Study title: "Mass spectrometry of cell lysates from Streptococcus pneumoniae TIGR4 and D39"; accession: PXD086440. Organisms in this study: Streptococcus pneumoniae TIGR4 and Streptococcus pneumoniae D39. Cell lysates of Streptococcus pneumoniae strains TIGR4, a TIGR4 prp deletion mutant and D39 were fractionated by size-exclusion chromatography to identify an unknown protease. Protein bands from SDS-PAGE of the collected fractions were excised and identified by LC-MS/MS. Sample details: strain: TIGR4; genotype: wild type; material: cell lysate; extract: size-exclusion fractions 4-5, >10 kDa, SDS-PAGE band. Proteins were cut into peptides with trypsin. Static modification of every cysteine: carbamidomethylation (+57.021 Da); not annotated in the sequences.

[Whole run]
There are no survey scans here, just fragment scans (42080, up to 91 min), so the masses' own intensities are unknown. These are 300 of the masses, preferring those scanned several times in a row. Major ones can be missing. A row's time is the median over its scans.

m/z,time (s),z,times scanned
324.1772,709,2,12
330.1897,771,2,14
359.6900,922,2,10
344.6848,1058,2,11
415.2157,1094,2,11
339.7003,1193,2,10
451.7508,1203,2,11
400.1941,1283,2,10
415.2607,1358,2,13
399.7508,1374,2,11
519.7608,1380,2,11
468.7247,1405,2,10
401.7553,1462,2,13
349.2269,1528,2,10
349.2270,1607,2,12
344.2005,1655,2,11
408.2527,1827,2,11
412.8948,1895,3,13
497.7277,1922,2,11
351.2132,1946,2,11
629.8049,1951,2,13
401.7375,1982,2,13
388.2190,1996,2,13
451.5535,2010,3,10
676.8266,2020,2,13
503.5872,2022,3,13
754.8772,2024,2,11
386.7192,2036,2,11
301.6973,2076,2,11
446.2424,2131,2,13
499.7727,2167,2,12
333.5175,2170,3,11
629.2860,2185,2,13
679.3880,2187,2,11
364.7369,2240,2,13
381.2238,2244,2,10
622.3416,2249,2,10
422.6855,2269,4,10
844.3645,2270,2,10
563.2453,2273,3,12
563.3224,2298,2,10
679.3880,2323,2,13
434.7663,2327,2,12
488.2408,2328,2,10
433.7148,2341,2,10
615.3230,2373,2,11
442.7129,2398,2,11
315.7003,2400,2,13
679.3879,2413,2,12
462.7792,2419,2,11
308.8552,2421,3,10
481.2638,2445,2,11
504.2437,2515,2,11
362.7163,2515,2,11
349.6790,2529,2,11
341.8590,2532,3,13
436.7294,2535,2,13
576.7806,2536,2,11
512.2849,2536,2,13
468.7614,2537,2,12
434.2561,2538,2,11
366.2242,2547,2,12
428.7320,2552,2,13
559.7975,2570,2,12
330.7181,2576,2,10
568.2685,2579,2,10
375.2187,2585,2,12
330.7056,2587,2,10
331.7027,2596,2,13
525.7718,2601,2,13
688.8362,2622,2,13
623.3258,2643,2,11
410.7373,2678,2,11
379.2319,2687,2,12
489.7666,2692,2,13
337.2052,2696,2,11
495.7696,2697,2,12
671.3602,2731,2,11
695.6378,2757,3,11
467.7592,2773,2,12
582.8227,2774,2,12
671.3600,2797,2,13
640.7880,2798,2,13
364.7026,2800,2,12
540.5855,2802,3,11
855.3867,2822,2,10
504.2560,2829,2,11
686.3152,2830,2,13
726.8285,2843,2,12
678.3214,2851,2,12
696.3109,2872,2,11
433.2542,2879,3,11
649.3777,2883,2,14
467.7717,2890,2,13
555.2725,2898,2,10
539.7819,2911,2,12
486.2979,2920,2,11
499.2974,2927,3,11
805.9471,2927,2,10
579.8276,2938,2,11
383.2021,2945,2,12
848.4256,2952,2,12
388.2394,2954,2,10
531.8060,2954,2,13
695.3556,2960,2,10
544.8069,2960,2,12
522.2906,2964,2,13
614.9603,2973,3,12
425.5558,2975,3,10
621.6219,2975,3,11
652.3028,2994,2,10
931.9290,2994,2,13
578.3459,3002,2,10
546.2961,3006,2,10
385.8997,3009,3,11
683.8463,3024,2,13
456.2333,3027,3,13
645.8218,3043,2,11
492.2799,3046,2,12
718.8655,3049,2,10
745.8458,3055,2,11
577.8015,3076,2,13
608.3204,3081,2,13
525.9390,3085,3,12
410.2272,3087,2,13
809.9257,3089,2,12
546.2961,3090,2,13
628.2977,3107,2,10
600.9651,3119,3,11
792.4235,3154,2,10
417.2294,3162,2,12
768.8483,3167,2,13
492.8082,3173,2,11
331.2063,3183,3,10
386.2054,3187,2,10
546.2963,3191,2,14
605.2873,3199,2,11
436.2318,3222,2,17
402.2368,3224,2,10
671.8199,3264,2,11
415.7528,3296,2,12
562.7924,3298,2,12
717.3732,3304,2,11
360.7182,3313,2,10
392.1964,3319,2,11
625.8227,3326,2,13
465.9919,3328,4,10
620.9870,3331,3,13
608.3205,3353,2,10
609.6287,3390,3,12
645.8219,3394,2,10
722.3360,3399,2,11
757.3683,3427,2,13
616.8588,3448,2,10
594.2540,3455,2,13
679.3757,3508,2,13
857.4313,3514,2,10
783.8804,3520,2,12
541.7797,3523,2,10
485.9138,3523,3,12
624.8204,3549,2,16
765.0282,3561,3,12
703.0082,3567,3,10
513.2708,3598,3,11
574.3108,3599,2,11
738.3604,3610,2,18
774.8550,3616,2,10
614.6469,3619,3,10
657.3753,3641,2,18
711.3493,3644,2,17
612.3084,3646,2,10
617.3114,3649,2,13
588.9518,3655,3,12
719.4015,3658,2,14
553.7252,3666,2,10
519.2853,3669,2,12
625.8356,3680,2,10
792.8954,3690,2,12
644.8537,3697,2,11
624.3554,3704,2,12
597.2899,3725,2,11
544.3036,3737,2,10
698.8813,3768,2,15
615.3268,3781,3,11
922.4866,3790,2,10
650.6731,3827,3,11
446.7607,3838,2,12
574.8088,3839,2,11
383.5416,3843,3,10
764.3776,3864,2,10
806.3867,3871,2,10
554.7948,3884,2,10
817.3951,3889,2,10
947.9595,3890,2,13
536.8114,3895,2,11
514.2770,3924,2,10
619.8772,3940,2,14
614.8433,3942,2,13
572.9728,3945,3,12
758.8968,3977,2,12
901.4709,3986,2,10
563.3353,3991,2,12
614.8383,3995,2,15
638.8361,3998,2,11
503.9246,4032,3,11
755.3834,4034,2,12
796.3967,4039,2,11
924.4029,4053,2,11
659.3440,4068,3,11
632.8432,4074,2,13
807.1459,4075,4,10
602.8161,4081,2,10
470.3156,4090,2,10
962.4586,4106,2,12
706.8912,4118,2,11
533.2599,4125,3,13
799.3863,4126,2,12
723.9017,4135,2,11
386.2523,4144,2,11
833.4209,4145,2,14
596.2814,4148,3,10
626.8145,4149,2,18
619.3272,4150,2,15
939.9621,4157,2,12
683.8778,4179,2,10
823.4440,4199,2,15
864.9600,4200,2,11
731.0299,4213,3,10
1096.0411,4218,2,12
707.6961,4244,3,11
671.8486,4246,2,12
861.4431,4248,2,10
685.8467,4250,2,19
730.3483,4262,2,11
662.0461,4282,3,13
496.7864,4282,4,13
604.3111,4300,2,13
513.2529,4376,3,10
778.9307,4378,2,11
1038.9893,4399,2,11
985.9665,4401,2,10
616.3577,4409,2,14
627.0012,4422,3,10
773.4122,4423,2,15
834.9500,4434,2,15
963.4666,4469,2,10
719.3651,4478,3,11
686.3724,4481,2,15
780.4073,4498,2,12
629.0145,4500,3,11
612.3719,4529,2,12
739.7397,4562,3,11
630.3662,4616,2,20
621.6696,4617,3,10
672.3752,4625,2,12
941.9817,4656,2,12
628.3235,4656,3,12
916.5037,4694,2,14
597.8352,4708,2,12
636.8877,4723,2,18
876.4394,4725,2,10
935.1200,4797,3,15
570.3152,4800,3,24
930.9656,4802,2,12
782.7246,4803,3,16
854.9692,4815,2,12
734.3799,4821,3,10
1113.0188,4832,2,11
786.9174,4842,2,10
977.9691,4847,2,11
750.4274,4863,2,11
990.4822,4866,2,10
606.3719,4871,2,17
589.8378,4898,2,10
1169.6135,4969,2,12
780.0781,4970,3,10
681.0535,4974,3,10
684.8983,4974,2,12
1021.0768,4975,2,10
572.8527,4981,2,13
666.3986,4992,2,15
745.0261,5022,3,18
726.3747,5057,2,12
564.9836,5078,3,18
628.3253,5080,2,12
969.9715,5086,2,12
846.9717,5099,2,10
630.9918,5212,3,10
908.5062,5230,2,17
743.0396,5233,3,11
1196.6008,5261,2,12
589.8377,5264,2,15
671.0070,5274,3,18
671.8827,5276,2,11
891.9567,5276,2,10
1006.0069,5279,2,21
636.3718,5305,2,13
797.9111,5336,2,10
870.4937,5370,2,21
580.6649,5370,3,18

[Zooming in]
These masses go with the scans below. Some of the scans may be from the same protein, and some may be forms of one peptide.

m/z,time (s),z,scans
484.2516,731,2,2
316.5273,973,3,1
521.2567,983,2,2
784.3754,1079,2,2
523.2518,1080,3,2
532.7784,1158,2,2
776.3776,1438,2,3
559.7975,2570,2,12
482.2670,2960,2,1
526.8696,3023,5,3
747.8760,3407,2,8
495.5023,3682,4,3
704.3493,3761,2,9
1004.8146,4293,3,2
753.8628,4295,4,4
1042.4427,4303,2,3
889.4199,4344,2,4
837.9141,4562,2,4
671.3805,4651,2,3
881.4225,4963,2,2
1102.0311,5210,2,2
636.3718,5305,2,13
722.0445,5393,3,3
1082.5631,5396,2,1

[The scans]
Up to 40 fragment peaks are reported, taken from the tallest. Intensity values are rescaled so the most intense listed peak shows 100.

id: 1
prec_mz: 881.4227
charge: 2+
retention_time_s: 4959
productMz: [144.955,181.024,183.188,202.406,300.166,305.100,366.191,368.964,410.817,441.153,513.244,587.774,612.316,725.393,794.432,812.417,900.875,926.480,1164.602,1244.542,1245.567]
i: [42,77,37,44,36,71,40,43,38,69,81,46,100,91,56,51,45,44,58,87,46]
Likeliest peptide: VFHEVLSMDDALDALS
P(correct): 0.90
Also possible: none
Identified fragments:
b5	612.316
b6	725.393
b11	1244.542
b4	513.244
b7-H2O	794.432
b7	812.417
b3-H2O	366.191

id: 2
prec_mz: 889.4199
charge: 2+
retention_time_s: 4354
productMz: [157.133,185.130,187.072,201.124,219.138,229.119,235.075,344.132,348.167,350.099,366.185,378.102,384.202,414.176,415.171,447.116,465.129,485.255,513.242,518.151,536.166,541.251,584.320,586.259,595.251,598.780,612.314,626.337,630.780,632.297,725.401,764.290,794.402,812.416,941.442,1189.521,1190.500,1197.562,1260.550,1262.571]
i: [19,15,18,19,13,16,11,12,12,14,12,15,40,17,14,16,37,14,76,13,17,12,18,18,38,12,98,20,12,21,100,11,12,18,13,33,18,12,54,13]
Compared with scan 1, this peptide measures about 15.99 Da heavier. Recurring here: scan 1's b4, b5, b6 and b7. Moved by the same mass: that scan's b11 to 1260.550.
Likeliest peptide: VFHEVLSM(+15.99)DDALDALS
P(correct): 0.99
Also possible: none
Identified fragments:
b6	725.401
b5	612.314
b4	513.242
b11	1260.550
b3	384.202
int SM(+15.99)DD	465.129
b10	1189.521
y2-H2O	201.124
int DA	187.072
b7	812.416
a5	584.320
b10-H2O^2+	586.259
int FHE	414.176
int EV	229.119
int SM(+15.99)D	350.099
y2	219.138
b8-H2O	941.442
b11^2+	630.780
int SM(+15.99)	235.075

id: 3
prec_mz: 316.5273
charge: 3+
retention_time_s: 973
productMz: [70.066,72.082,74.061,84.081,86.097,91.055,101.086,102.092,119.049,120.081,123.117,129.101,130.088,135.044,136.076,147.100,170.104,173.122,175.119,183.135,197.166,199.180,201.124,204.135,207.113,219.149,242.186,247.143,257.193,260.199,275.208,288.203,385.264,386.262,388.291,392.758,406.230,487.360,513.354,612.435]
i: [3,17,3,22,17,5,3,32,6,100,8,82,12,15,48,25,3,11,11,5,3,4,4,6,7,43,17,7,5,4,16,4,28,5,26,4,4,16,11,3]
Likeliest peptide: YATVKPIR
P(correct): 0.98
Also possible: none
Identified fragments:
imm(Y)	136.076
imm(K-NH3)	84.081
imm(V)	72.082
imm(L/I)	86.097
y1	175.119
y4	513.354
a2	207.113
y2	288.203
y7^2+	392.758
imm(T)	74.061
imm(P)	70.066

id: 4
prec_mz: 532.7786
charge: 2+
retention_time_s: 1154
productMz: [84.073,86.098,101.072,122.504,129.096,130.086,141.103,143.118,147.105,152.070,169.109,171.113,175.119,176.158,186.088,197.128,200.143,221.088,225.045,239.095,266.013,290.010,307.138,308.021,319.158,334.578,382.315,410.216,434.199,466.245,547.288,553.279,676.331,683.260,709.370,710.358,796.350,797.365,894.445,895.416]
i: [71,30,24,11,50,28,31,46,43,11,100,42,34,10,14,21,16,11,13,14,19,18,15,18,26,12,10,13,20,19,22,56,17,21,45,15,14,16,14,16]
Likeliest peptide: VAGQGVSGAYR
P(correct): 0.99
Also possible: none
Identified fragments:
y5	553.279
a2	143.118
y7	709.370
b2	171.113
y1	175.119
imm(Q)	101.072
y4	466.245
a3	200.143
b9-NH3	710.358
y9	894.445
y8-H2O^2+	410.216

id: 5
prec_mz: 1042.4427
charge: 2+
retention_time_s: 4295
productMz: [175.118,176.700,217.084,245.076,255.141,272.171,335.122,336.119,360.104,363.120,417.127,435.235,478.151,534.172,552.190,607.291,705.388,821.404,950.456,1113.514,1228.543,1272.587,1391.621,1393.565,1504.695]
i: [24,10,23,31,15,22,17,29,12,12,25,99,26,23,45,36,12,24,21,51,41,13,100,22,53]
Likeliest peptide: DEDGYIYDYETIGDYPR
P(correct): 0.99
Also possible: none
Identified fragments:
y11	1391.621
y3	435.235
y12	1504.695
y9	1113.514
y10	1228.543
y5	607.291
b2	245.076
int DGY	336.119
b4	417.127
y1	175.118
y7	821.404
a2	217.084
y2	272.171
y8	950.456
y2-NH3	255.141
b3	360.104

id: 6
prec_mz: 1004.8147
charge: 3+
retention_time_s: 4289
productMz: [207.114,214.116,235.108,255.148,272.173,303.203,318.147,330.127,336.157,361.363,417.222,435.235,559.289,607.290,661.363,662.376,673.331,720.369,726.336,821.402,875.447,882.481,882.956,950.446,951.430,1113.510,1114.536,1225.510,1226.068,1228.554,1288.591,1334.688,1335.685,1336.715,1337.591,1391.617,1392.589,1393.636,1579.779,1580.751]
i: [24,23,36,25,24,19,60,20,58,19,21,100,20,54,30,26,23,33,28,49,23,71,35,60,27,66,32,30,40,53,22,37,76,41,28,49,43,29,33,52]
Compared with scan 5, the neutral mass is about 928.55 Da heavier. Recurring here: that scan's y2, y3, y5, y7, y8, y9, y10 and y11.
Likeliest peptide: YATVKPIRDEDGYIYDYETIGDYPR
P(correct): 0.99
Also possible: none
Identified fragments:
y3	435.235
y9	1113.510
b3-H2O	318.147
y8	950.446
b3	336.157
y5	607.290
y10	1228.554
y11	1391.617
y7	821.402
b2	235.108
y6	720.369
y2-NH3	255.148
a2	207.114
y2	272.173
b12^2+	673.331

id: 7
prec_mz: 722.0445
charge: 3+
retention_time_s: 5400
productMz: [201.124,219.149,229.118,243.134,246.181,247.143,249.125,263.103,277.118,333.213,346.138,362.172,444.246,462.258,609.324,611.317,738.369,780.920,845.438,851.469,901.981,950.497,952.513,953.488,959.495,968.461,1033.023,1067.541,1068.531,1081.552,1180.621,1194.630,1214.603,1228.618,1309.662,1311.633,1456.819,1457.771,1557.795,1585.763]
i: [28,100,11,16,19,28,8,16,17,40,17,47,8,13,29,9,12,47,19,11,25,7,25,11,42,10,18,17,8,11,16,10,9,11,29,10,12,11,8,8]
Likeliest peptide: VFDIEPIRDEVLEFESVK
P(correct): 0.99
Also possible: none
Identified fragments:
a2	219.149
b3	362.172
y13^2+	780.920
y16^2+	959.495
y3	333.213
y5	609.324
b2	247.143
int DI-CO	201.124
b8-H2O	952.513
y15^2+	901.981
y2	246.181
y14^2+	845.438
y17^2+	1033.023
int EF	277.118
b9-H2O	1067.541
int FD	263.103
int IE	243.134
y4	462.258
y6	738.369
int DI	229.118
b10	1214.603
int PIRDE	611.317
y4-H2O	444.246
int EF-CO	249.125
b9-NH3	1068.531
y16-H2O^2+	950.497

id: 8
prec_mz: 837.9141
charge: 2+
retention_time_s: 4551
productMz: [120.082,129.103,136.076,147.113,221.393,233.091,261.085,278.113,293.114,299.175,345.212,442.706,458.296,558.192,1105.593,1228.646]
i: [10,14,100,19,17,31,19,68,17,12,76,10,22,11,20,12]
Likeliest peptide: YNYEAVQMAFLPTK
P(correct): 0.90
Also possible: none
Identified fragments:
imm(Y)	136.076
y3	345.212
b2	278.113
y4	458.296
y1	147.113
b2-NH3	261.085
int YE	293.114
y1-H2O	129.103
imm(F)	120.082

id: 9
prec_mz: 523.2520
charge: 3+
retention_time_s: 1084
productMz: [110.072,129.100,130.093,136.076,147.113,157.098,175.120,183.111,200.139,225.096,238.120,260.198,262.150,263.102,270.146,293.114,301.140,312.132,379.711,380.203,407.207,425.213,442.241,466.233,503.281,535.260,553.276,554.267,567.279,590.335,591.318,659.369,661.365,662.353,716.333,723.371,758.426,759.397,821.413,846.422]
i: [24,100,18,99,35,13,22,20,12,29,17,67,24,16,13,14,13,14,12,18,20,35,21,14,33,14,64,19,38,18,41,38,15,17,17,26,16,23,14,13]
Likeliest peptide: HSSIQYEGVTTM(+15.99)AK
P(correct): 0.99
Also possible: none
Identified fragments:
imm(Y)	136.076
b5	553.276
y7-CH4SO	659.369
y5	567.279
b4	425.213
y1	147.113
y5-CH4SO	503.281
b2	225.096
y7	723.371
imm(H)	110.072
b4-H2O	407.207
b6	716.333
y4	466.233
b5-H2O	535.260
b3	312.132
y2-H2O	200.139

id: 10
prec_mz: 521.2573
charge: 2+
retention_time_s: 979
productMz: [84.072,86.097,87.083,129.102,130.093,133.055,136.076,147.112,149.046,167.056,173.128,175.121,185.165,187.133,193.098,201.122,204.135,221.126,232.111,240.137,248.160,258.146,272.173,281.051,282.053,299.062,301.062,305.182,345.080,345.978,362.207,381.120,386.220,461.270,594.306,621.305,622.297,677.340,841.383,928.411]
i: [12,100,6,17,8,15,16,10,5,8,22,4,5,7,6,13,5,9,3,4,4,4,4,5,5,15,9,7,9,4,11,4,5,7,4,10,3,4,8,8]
Likeliest peptide: ISGYCVNTK
P(correct): 0.99
Also possible: none
Identified fragments:
imm(L/I)	86.097
a2	173.128
y1-H2O	129.102
imm(Y)	136.076
b2	201.122
y3	362.207
y1	147.112
y5	621.305
y8	928.411
y7	841.383
y4	461.270
y2	248.160
int GYC	381.120
b3-H2O	240.137
b3	258.146

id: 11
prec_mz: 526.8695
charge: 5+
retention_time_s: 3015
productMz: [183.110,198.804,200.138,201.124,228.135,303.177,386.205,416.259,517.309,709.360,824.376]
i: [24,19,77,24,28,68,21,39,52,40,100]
Likeliest peptide: ISGYCVN(+0.98)TKYLTPEQKTELTQR
P(correct): 0.30
Also possible: ISGYCVNTKYLTPEQKTELTQR at M+1 0.10; ISGYCVNTKYLTPEQ(+0.98)KTELTQR 0.05
Deamidation and a 13C precursor both add about 1 Da.
Identified fragments, assuming the first:
y2	303.177
y4	517.309
b2	201.124
b2-H2O	183.110
int EQK	386.205

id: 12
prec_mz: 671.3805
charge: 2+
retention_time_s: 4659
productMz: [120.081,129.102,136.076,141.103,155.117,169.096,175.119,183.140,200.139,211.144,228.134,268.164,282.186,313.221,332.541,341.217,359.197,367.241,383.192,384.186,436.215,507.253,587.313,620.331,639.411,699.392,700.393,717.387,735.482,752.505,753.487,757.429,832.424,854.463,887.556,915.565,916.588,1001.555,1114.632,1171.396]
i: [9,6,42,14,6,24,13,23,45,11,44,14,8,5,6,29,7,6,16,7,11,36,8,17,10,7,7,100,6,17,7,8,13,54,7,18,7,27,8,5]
Likeliest peptide: NLIFPGIVSPER
P(correct): 0.99
Also possible: none
Identified fragments:
y8	854.463
a2	200.139
b2	228.134
b3	341.217
y9	1001.555
int PGI	268.164
y1	175.119
imm(F)	120.081
y5	587.313
y7	757.429
y10	1114.632
y3-NH3	384.186
y6	700.393
a3	313.221
Looks chimeric with: KLVQLGIYPAVDPLASSSR (3+, m/z 672.05): y4 436.215, y5 507.253, y7 717.387, b7 752.505, b8 915.565

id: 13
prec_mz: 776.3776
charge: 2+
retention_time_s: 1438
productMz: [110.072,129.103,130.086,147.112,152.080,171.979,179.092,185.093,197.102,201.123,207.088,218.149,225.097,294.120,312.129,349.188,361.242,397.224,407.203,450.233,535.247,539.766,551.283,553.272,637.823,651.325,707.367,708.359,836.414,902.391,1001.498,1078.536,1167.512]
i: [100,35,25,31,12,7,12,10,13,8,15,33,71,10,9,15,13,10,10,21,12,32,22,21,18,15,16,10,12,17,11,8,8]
Compared with scan 9, this peptide measures about 15.99 Da lighter. Shared peaks include scan 9's b2, b3, b5 and y1. Shifted by that mass: that scan's y4 to 450.233, y5 to 551.283, y7 to 707.367.
Likeliest peptide: HSSIQYEGVTTMAK
P(correct): 0.99
Also possible: none
Identified fragments:
imm(H)	110.072
b2	225.097
y1-H2O	129.103
y2	218.149
y1	147.112
y1-NH3	130.086
y5	551.283
b5	553.272
y4	450.233
b8	902.391
y7	707.367
y3	349.188
b2-H2O	207.088
a2	197.102
y8	836.414
b3-H2O	294.120
b4-H2O	407.203
b3	312.129
y2-NH3	201.123

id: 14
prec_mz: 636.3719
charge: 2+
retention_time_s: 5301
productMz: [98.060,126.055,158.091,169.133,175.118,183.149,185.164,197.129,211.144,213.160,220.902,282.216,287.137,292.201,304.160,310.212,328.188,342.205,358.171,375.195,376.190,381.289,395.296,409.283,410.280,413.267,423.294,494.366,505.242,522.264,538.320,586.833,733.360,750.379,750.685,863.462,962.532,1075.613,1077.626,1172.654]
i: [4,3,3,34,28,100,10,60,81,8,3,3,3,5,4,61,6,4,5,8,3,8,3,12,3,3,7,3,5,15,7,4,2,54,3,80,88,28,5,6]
Likeliest peptide: VPIVLDIFAER
P(correct): 0.99
Also possible: none
Identified fragments:
int PI-CO	183.149
y8	962.532
int PI	211.144
y7	863.462
b3	310.212
b2	197.129
y6	750.379
a2	169.133
y1	175.118
y9	1075.613
y4	522.264
b4	409.283
int IV-CO	185.164
int IV	213.160
y3	375.195
y9^2+	538.320
int PIVL	423.294
y10	1172.654
int VLD	328.188
y3-NH3	358.171
b3-H2O	292.201
y4-NH3	505.242
y10^2+	586.833
y2	304.160
a3	282.216
y2-NH3	287.137
y1-NH3	158.091
y6-NH3	733.360

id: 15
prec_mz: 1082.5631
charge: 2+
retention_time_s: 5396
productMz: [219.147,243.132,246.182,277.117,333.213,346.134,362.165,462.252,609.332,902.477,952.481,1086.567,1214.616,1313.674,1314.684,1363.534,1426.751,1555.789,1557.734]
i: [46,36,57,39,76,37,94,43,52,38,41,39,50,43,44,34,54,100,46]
Same neutral mass as scan 7, at another charge and at about the same time. Shared peaks include scan 7's b3, b10, y2, y3, y4 and y5.
Likeliest peptide: VFDIEPIRDEVLEFESVK
P(correct): 0.90
Also possible: none
Identified fragments:
b13	1555.789
b3	362.165
y3	333.213
y2	246.182
b12	1426.751
y5	609.332
b10	1214.616
a2	219.147
b11 isotope	1314.684
b11	1313.674
y4	462.252
int EF	277.117
int IE	243.132

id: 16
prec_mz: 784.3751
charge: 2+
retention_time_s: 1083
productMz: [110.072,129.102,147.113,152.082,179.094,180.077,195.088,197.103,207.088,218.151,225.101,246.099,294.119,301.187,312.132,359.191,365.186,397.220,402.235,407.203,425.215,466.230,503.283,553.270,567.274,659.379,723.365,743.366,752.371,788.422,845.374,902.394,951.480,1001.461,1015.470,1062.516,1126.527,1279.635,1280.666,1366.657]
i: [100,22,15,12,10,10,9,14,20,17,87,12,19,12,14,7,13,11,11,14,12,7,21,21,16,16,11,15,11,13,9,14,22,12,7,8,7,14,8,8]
Same neutral mass as scan 9, in a different charge state and at about the same time. Recurring here: that scan's b2, b3, b4, b5, y1, y4, y5 and y7.
Likeliest peptide: HSSIQYEGVTTM(+15.99)AK
P(correct): 0.99
Also possible: none
Identified fragments:
imm(H)	110.072
b2	225.101
y1-H2O	129.102
y9-CH4SO	951.480
y5-CH4SO	503.283
b5	553.270
b2-H2O	207.088
b3-H2O	294.119
y2	218.151
y5	567.274
y1	147.113
b4-H2O	407.203
b3	312.132
b8	902.394
a2	197.103
y3	365.186
b9	1001.461
y3-CH4SO	301.187
b4	425.215
parent-CH4SO^2+	752.371
y4-CH4SO	402.235
y7	723.365
a4	397.220
b7	845.374
y4	466.230
y10-NH3	1126.527
int GVTT	359.191
y9	1015.470

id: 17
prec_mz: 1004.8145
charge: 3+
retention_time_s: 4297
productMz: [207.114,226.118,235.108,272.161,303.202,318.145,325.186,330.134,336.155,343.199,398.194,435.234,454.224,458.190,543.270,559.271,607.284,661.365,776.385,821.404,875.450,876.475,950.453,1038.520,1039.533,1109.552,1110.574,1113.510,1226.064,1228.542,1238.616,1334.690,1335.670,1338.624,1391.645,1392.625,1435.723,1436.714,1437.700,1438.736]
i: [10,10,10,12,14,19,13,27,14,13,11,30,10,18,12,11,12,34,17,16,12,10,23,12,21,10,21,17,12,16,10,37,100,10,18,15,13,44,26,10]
Same precursor as scan 6 and at about the same time. The peaks in common include scan 6's b2, b3, y3, y5, y7, y8, y9 and y10.
Likeliest peptide: YATVKPIRDEDGYIYDYETIGDYPR
P(correct): 0.90
Also possible: none
Identified fragments:
y3	435.234
y8	950.453
b3-H2O	318.145
y9	1113.510
y7	821.404
y10	1228.542
b3	336.155
int ATV	272.161
y5	607.284
a2	207.114
b2	235.108
Looks chimeric with: AEEAGITPQAYVDGMAVGVK (2+, m/z 1003.50): y3 303.202, b5 458.190, y7 661.365, y10 1038.520, y14 1435.723

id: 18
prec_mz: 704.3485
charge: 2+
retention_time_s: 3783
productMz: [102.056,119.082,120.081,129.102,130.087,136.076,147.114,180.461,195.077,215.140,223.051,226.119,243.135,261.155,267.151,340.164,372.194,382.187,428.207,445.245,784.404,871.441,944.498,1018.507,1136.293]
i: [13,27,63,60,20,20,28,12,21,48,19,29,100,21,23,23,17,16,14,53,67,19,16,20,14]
Likeliest peptide: LEFFSPGANPSNK
P(correct): 0.99
Also possible: none
Identified fragments:
b2	243.135
y8	784.404
imm(F)	120.081
y4	445.245
a2	215.140
int PGA	226.119
y1	147.114
int PGAN	340.164
y2	261.155
y10	1018.507
y1-NH3	130.087
y9	871.441
b3-H2O	372.194
imm(E)	102.056

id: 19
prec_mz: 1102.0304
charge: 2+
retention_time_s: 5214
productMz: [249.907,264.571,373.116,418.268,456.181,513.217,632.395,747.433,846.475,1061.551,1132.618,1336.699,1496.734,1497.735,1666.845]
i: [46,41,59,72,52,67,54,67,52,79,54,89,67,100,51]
Likeliest peptide: ANM(+15.99)GFGICGFANTVDTLSAIK
P(correct): 0.90
Also possible: none
Identified fragments:
y14 isotope	1497.735
y13	1336.699
y4	418.268
y14	1496.734
y7	747.433
b4-NH3	373.116
y6	632.395
y11	1132.618
y16	1666.845

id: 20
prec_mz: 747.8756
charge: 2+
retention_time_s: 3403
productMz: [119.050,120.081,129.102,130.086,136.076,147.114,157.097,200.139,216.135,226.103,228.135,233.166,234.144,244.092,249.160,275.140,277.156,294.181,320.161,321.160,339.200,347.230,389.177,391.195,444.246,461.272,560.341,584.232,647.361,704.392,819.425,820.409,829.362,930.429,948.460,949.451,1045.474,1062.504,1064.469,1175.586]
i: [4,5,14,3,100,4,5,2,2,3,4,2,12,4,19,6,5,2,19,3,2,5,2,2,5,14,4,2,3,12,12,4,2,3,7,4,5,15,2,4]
Likeliest peptide: GVYLNEDGSVNLSK
P(correct): 0.99
Also possible: none
Identified fragments:
imm(Y)	136.076
int YL-CO	249.160
b3	320.161
y10	1062.504
y4	461.272
a2	129.102
y7	704.392
y8	819.425
y2	234.144
y9	948.460
y3	347.230
b2	157.097
y10-NH3	1045.474
y4-NH3	444.246
int YL	277.156
int LN	228.135
y5	560.341
y1	147.114
y11	1175.586
int NE	244.092
y1-NH3	130.086
y6	647.361
int YLN	391.195
y2-H2O	216.135
int LN-CO	200.139

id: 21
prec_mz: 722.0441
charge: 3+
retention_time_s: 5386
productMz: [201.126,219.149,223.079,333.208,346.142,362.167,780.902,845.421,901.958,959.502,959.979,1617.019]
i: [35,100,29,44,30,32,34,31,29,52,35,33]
Same precursor as scan 7 and at about the same time. The peaks in common include scan 7's b3, y3, y13^2+, y14^2+ and y16^2+.
Likeliest peptide: VFDIEPIRDEVLEFESVK
P(correct): 0.90
Also possible: none
Identified fragments:
a2	219.149
y16^2+	959.502
y3	333.208
b16^2+	959.979
y13^2+	780.902
b3	362.167
y14^2+	845.421
y15^2+	901.958

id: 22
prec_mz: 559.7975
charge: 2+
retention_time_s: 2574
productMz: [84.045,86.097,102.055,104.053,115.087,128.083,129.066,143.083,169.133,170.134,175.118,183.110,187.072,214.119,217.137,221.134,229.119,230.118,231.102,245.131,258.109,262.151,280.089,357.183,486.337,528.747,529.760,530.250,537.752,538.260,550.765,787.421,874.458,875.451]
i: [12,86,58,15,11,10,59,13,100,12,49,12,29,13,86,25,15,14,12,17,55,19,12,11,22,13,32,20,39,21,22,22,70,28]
Likeliest peptide: IMSGEDVIVR
P(correct): 0.90
Also possible: none
Identified fragments:
imm(L/I)	86.097
a2	217.137
y8	874.458
imm(E)	102.055
y1	175.118
y7	787.421
y4	486.337
b2	245.131
imm(M)	104.053
imm(E-H2O)	84.045

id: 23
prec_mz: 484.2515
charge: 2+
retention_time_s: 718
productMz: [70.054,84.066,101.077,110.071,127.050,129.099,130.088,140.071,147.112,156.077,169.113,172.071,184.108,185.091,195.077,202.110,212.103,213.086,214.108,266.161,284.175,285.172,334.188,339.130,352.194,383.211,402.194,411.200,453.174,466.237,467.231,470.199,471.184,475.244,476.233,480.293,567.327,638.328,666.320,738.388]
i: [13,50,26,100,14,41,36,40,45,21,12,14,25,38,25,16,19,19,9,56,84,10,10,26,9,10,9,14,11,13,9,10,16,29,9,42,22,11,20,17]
Likeliest peptide: QTGNSPVHK
P(correct): 0.99
Also possible: none
Identified fragments:
imm(H)	110.071
y2	284.175
y2-H2O	266.161
y1	147.112
y4	480.293
int SP	185.091
y1-NH3	130.088
parent-H2O^2+	475.244
y5	567.327
b7-H2O	666.320
b2-NH3	213.086
b2-H2O	212.103
y7	738.388
b5-NH3	471.184
int GN	172.071
b8^2+	411.200
b5-H2O	470.199
int PVH	334.188
b8-H2O^2+	402.194

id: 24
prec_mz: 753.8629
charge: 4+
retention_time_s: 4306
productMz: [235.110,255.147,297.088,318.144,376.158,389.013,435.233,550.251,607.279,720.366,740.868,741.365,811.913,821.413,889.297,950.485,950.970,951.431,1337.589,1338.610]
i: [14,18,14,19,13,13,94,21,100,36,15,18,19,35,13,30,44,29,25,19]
Same neutral mass as scan 6, at another charge and at about the same time. Recurring here: that scan's b2, y5, y6 and y7.
Likeliest peptide: YATVKPIRDEDGYIYDYETIGDYPR
P(correct): 0.60
Also possible: none
Identified fragments:
y5	607.279
b4	435.233
y6	720.366
y7	821.413
b3-H2O	318.144
y2-NH3	255.147
b2	235.110

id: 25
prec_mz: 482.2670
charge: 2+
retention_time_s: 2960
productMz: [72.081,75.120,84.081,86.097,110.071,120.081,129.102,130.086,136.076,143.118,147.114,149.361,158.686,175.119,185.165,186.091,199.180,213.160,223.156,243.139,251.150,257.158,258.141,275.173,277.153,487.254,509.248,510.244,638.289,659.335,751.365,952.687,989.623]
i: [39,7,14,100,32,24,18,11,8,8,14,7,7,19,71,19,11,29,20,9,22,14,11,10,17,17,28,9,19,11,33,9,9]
Likeliest peptide: VILEGNYR
P(correct): 0.98
Also possible: none
Identified fragments:
imm(L/I)	86.097
a2	185.165
imm(V)	72.081
y6	751.365
b2	213.160
y4	509.248
y1	175.119
y5	638.289
imm(Y)	136.076

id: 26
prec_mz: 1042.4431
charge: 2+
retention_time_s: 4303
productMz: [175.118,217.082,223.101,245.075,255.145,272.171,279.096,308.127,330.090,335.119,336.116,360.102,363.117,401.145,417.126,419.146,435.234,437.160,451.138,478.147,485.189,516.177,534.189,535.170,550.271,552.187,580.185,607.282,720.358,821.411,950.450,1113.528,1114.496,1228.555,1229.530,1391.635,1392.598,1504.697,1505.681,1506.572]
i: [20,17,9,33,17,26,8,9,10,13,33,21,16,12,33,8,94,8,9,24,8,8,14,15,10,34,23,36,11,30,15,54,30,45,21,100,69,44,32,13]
Same precursor as scan 5 and at about the same time. Shared peaks include scan 5's y3, y5, y7, y8, y9, y10, y11 and y12.
Likeliest peptide: DEDGYIYDYETIGDYPR
P(correct): 0.99
Also possible: none
Identified fragments:
y11	1391.635
y3	435.234
y9	1113.528
y10	1228.555
y12	1504.697
y5	607.282
b2	245.075
int DGY	336.116
b4	417.126
y7	821.411
y2	272.171
b5	580.185
b3	360.102
y1	175.118
y2-NH3	255.145
a2	217.082
y8	950.450
y6	720.358
y4	550.271
int YD	279.096

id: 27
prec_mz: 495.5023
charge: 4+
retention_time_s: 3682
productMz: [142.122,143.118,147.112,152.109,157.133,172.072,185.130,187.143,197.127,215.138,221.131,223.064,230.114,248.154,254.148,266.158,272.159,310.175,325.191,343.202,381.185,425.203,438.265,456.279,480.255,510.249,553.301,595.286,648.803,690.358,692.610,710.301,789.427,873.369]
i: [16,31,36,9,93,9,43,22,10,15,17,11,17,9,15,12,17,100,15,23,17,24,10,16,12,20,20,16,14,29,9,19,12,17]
Likeliest peptide: ALLTGLNGGYDDVHKDYK
P(correct): 0.99
Also possible: none
Identified fragments:
y2	310.175
a2	157.133
b2	185.130
y1	147.112
y5	690.358
y3	425.203
int LT-CO	187.143
y8^2+	510.249
y4	553.301
int LTG	272.159
b5	456.279
int LT	215.138
y11^2+	648.803
int DVHK	480.255
y6	789.427
int LT-H2O	197.127
b5-H2O	438.265
int NG	172.072

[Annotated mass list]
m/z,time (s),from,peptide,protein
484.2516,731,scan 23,QTGNSPVHK,pflB
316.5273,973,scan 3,YATVKPIR,pflB
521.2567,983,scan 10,ISGYCVNTK,pflB
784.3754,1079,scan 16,HSSIQYEGVTTM(+15.99)AK,pflB
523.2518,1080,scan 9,HSSIQYEGVTTM(+15.99)AK,pflB
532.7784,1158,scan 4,VAGQGVSGAYR,cpoA
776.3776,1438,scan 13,HSSIQYEGVTTMAK,pflB
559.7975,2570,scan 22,IMSGEDVIVR,pflB
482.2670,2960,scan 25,VILEGNYR,cpoA
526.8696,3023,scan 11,ISGYCVN(+0.98)TKYLTPEQKTELTQR (only a guess),"pflB, if the peptide is right"
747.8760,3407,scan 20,GVYLNEDGSVNLSK,pflB
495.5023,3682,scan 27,ALLTGLNGGYDDVHKDYK,pflB
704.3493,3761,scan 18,LEFFSPGANPSNK,pflB
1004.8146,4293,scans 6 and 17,YATVKPIRDEDGYIYDYETIGDYPR,pflB
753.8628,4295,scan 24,YATVKPIRDEDGYIYDYETIGDYPR (uncertain),"pflB, if the peptide is right"
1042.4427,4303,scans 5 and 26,DEDGYIYDYETIGDYPR,pflB
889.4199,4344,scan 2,VFHEVLSM(+15.99)DDALDALS,pflB
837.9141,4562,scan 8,YNYEAVQMAFLPTK,pflB
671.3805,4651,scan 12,NLIFPGIVSPER,cpoA
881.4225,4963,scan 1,VFHEVLSMDDALDALS,pflB
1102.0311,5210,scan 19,ANM(+15.99)GFGICGFANTVDTLSAIK,pflB
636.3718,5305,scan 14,VPIVLDIFAER,pflB
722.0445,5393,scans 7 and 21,VFDIEPIRDEVLEFESVK,pflB
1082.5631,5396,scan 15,VFDIEPIRDEVLEFESVK,pflB

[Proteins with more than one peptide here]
- Scans 1, 2, 3, 5, 6, 7, 8, 9, 10, 13, 14, 15, 16, 17, 18, 19, 20, 21, 22, 23, 26 and 27: 15 peptides of Formate acetyltransferase (pflB, A0A0H2ZQE4). These scans cover residues 276-286, 391-404, 443-478, 506-519, 522-567, 617-652, 727-745 and 759-774 of its 774 residues. Scans 11 and 24 may belong here too.
- Scans 4, 12 and 25: 3 peptides of Glycosyl transferase CpoA (cpoA, A0A0H2ZPH7). These scans cover residues 44-54, 254-265 and 309-316 of its 374 residues.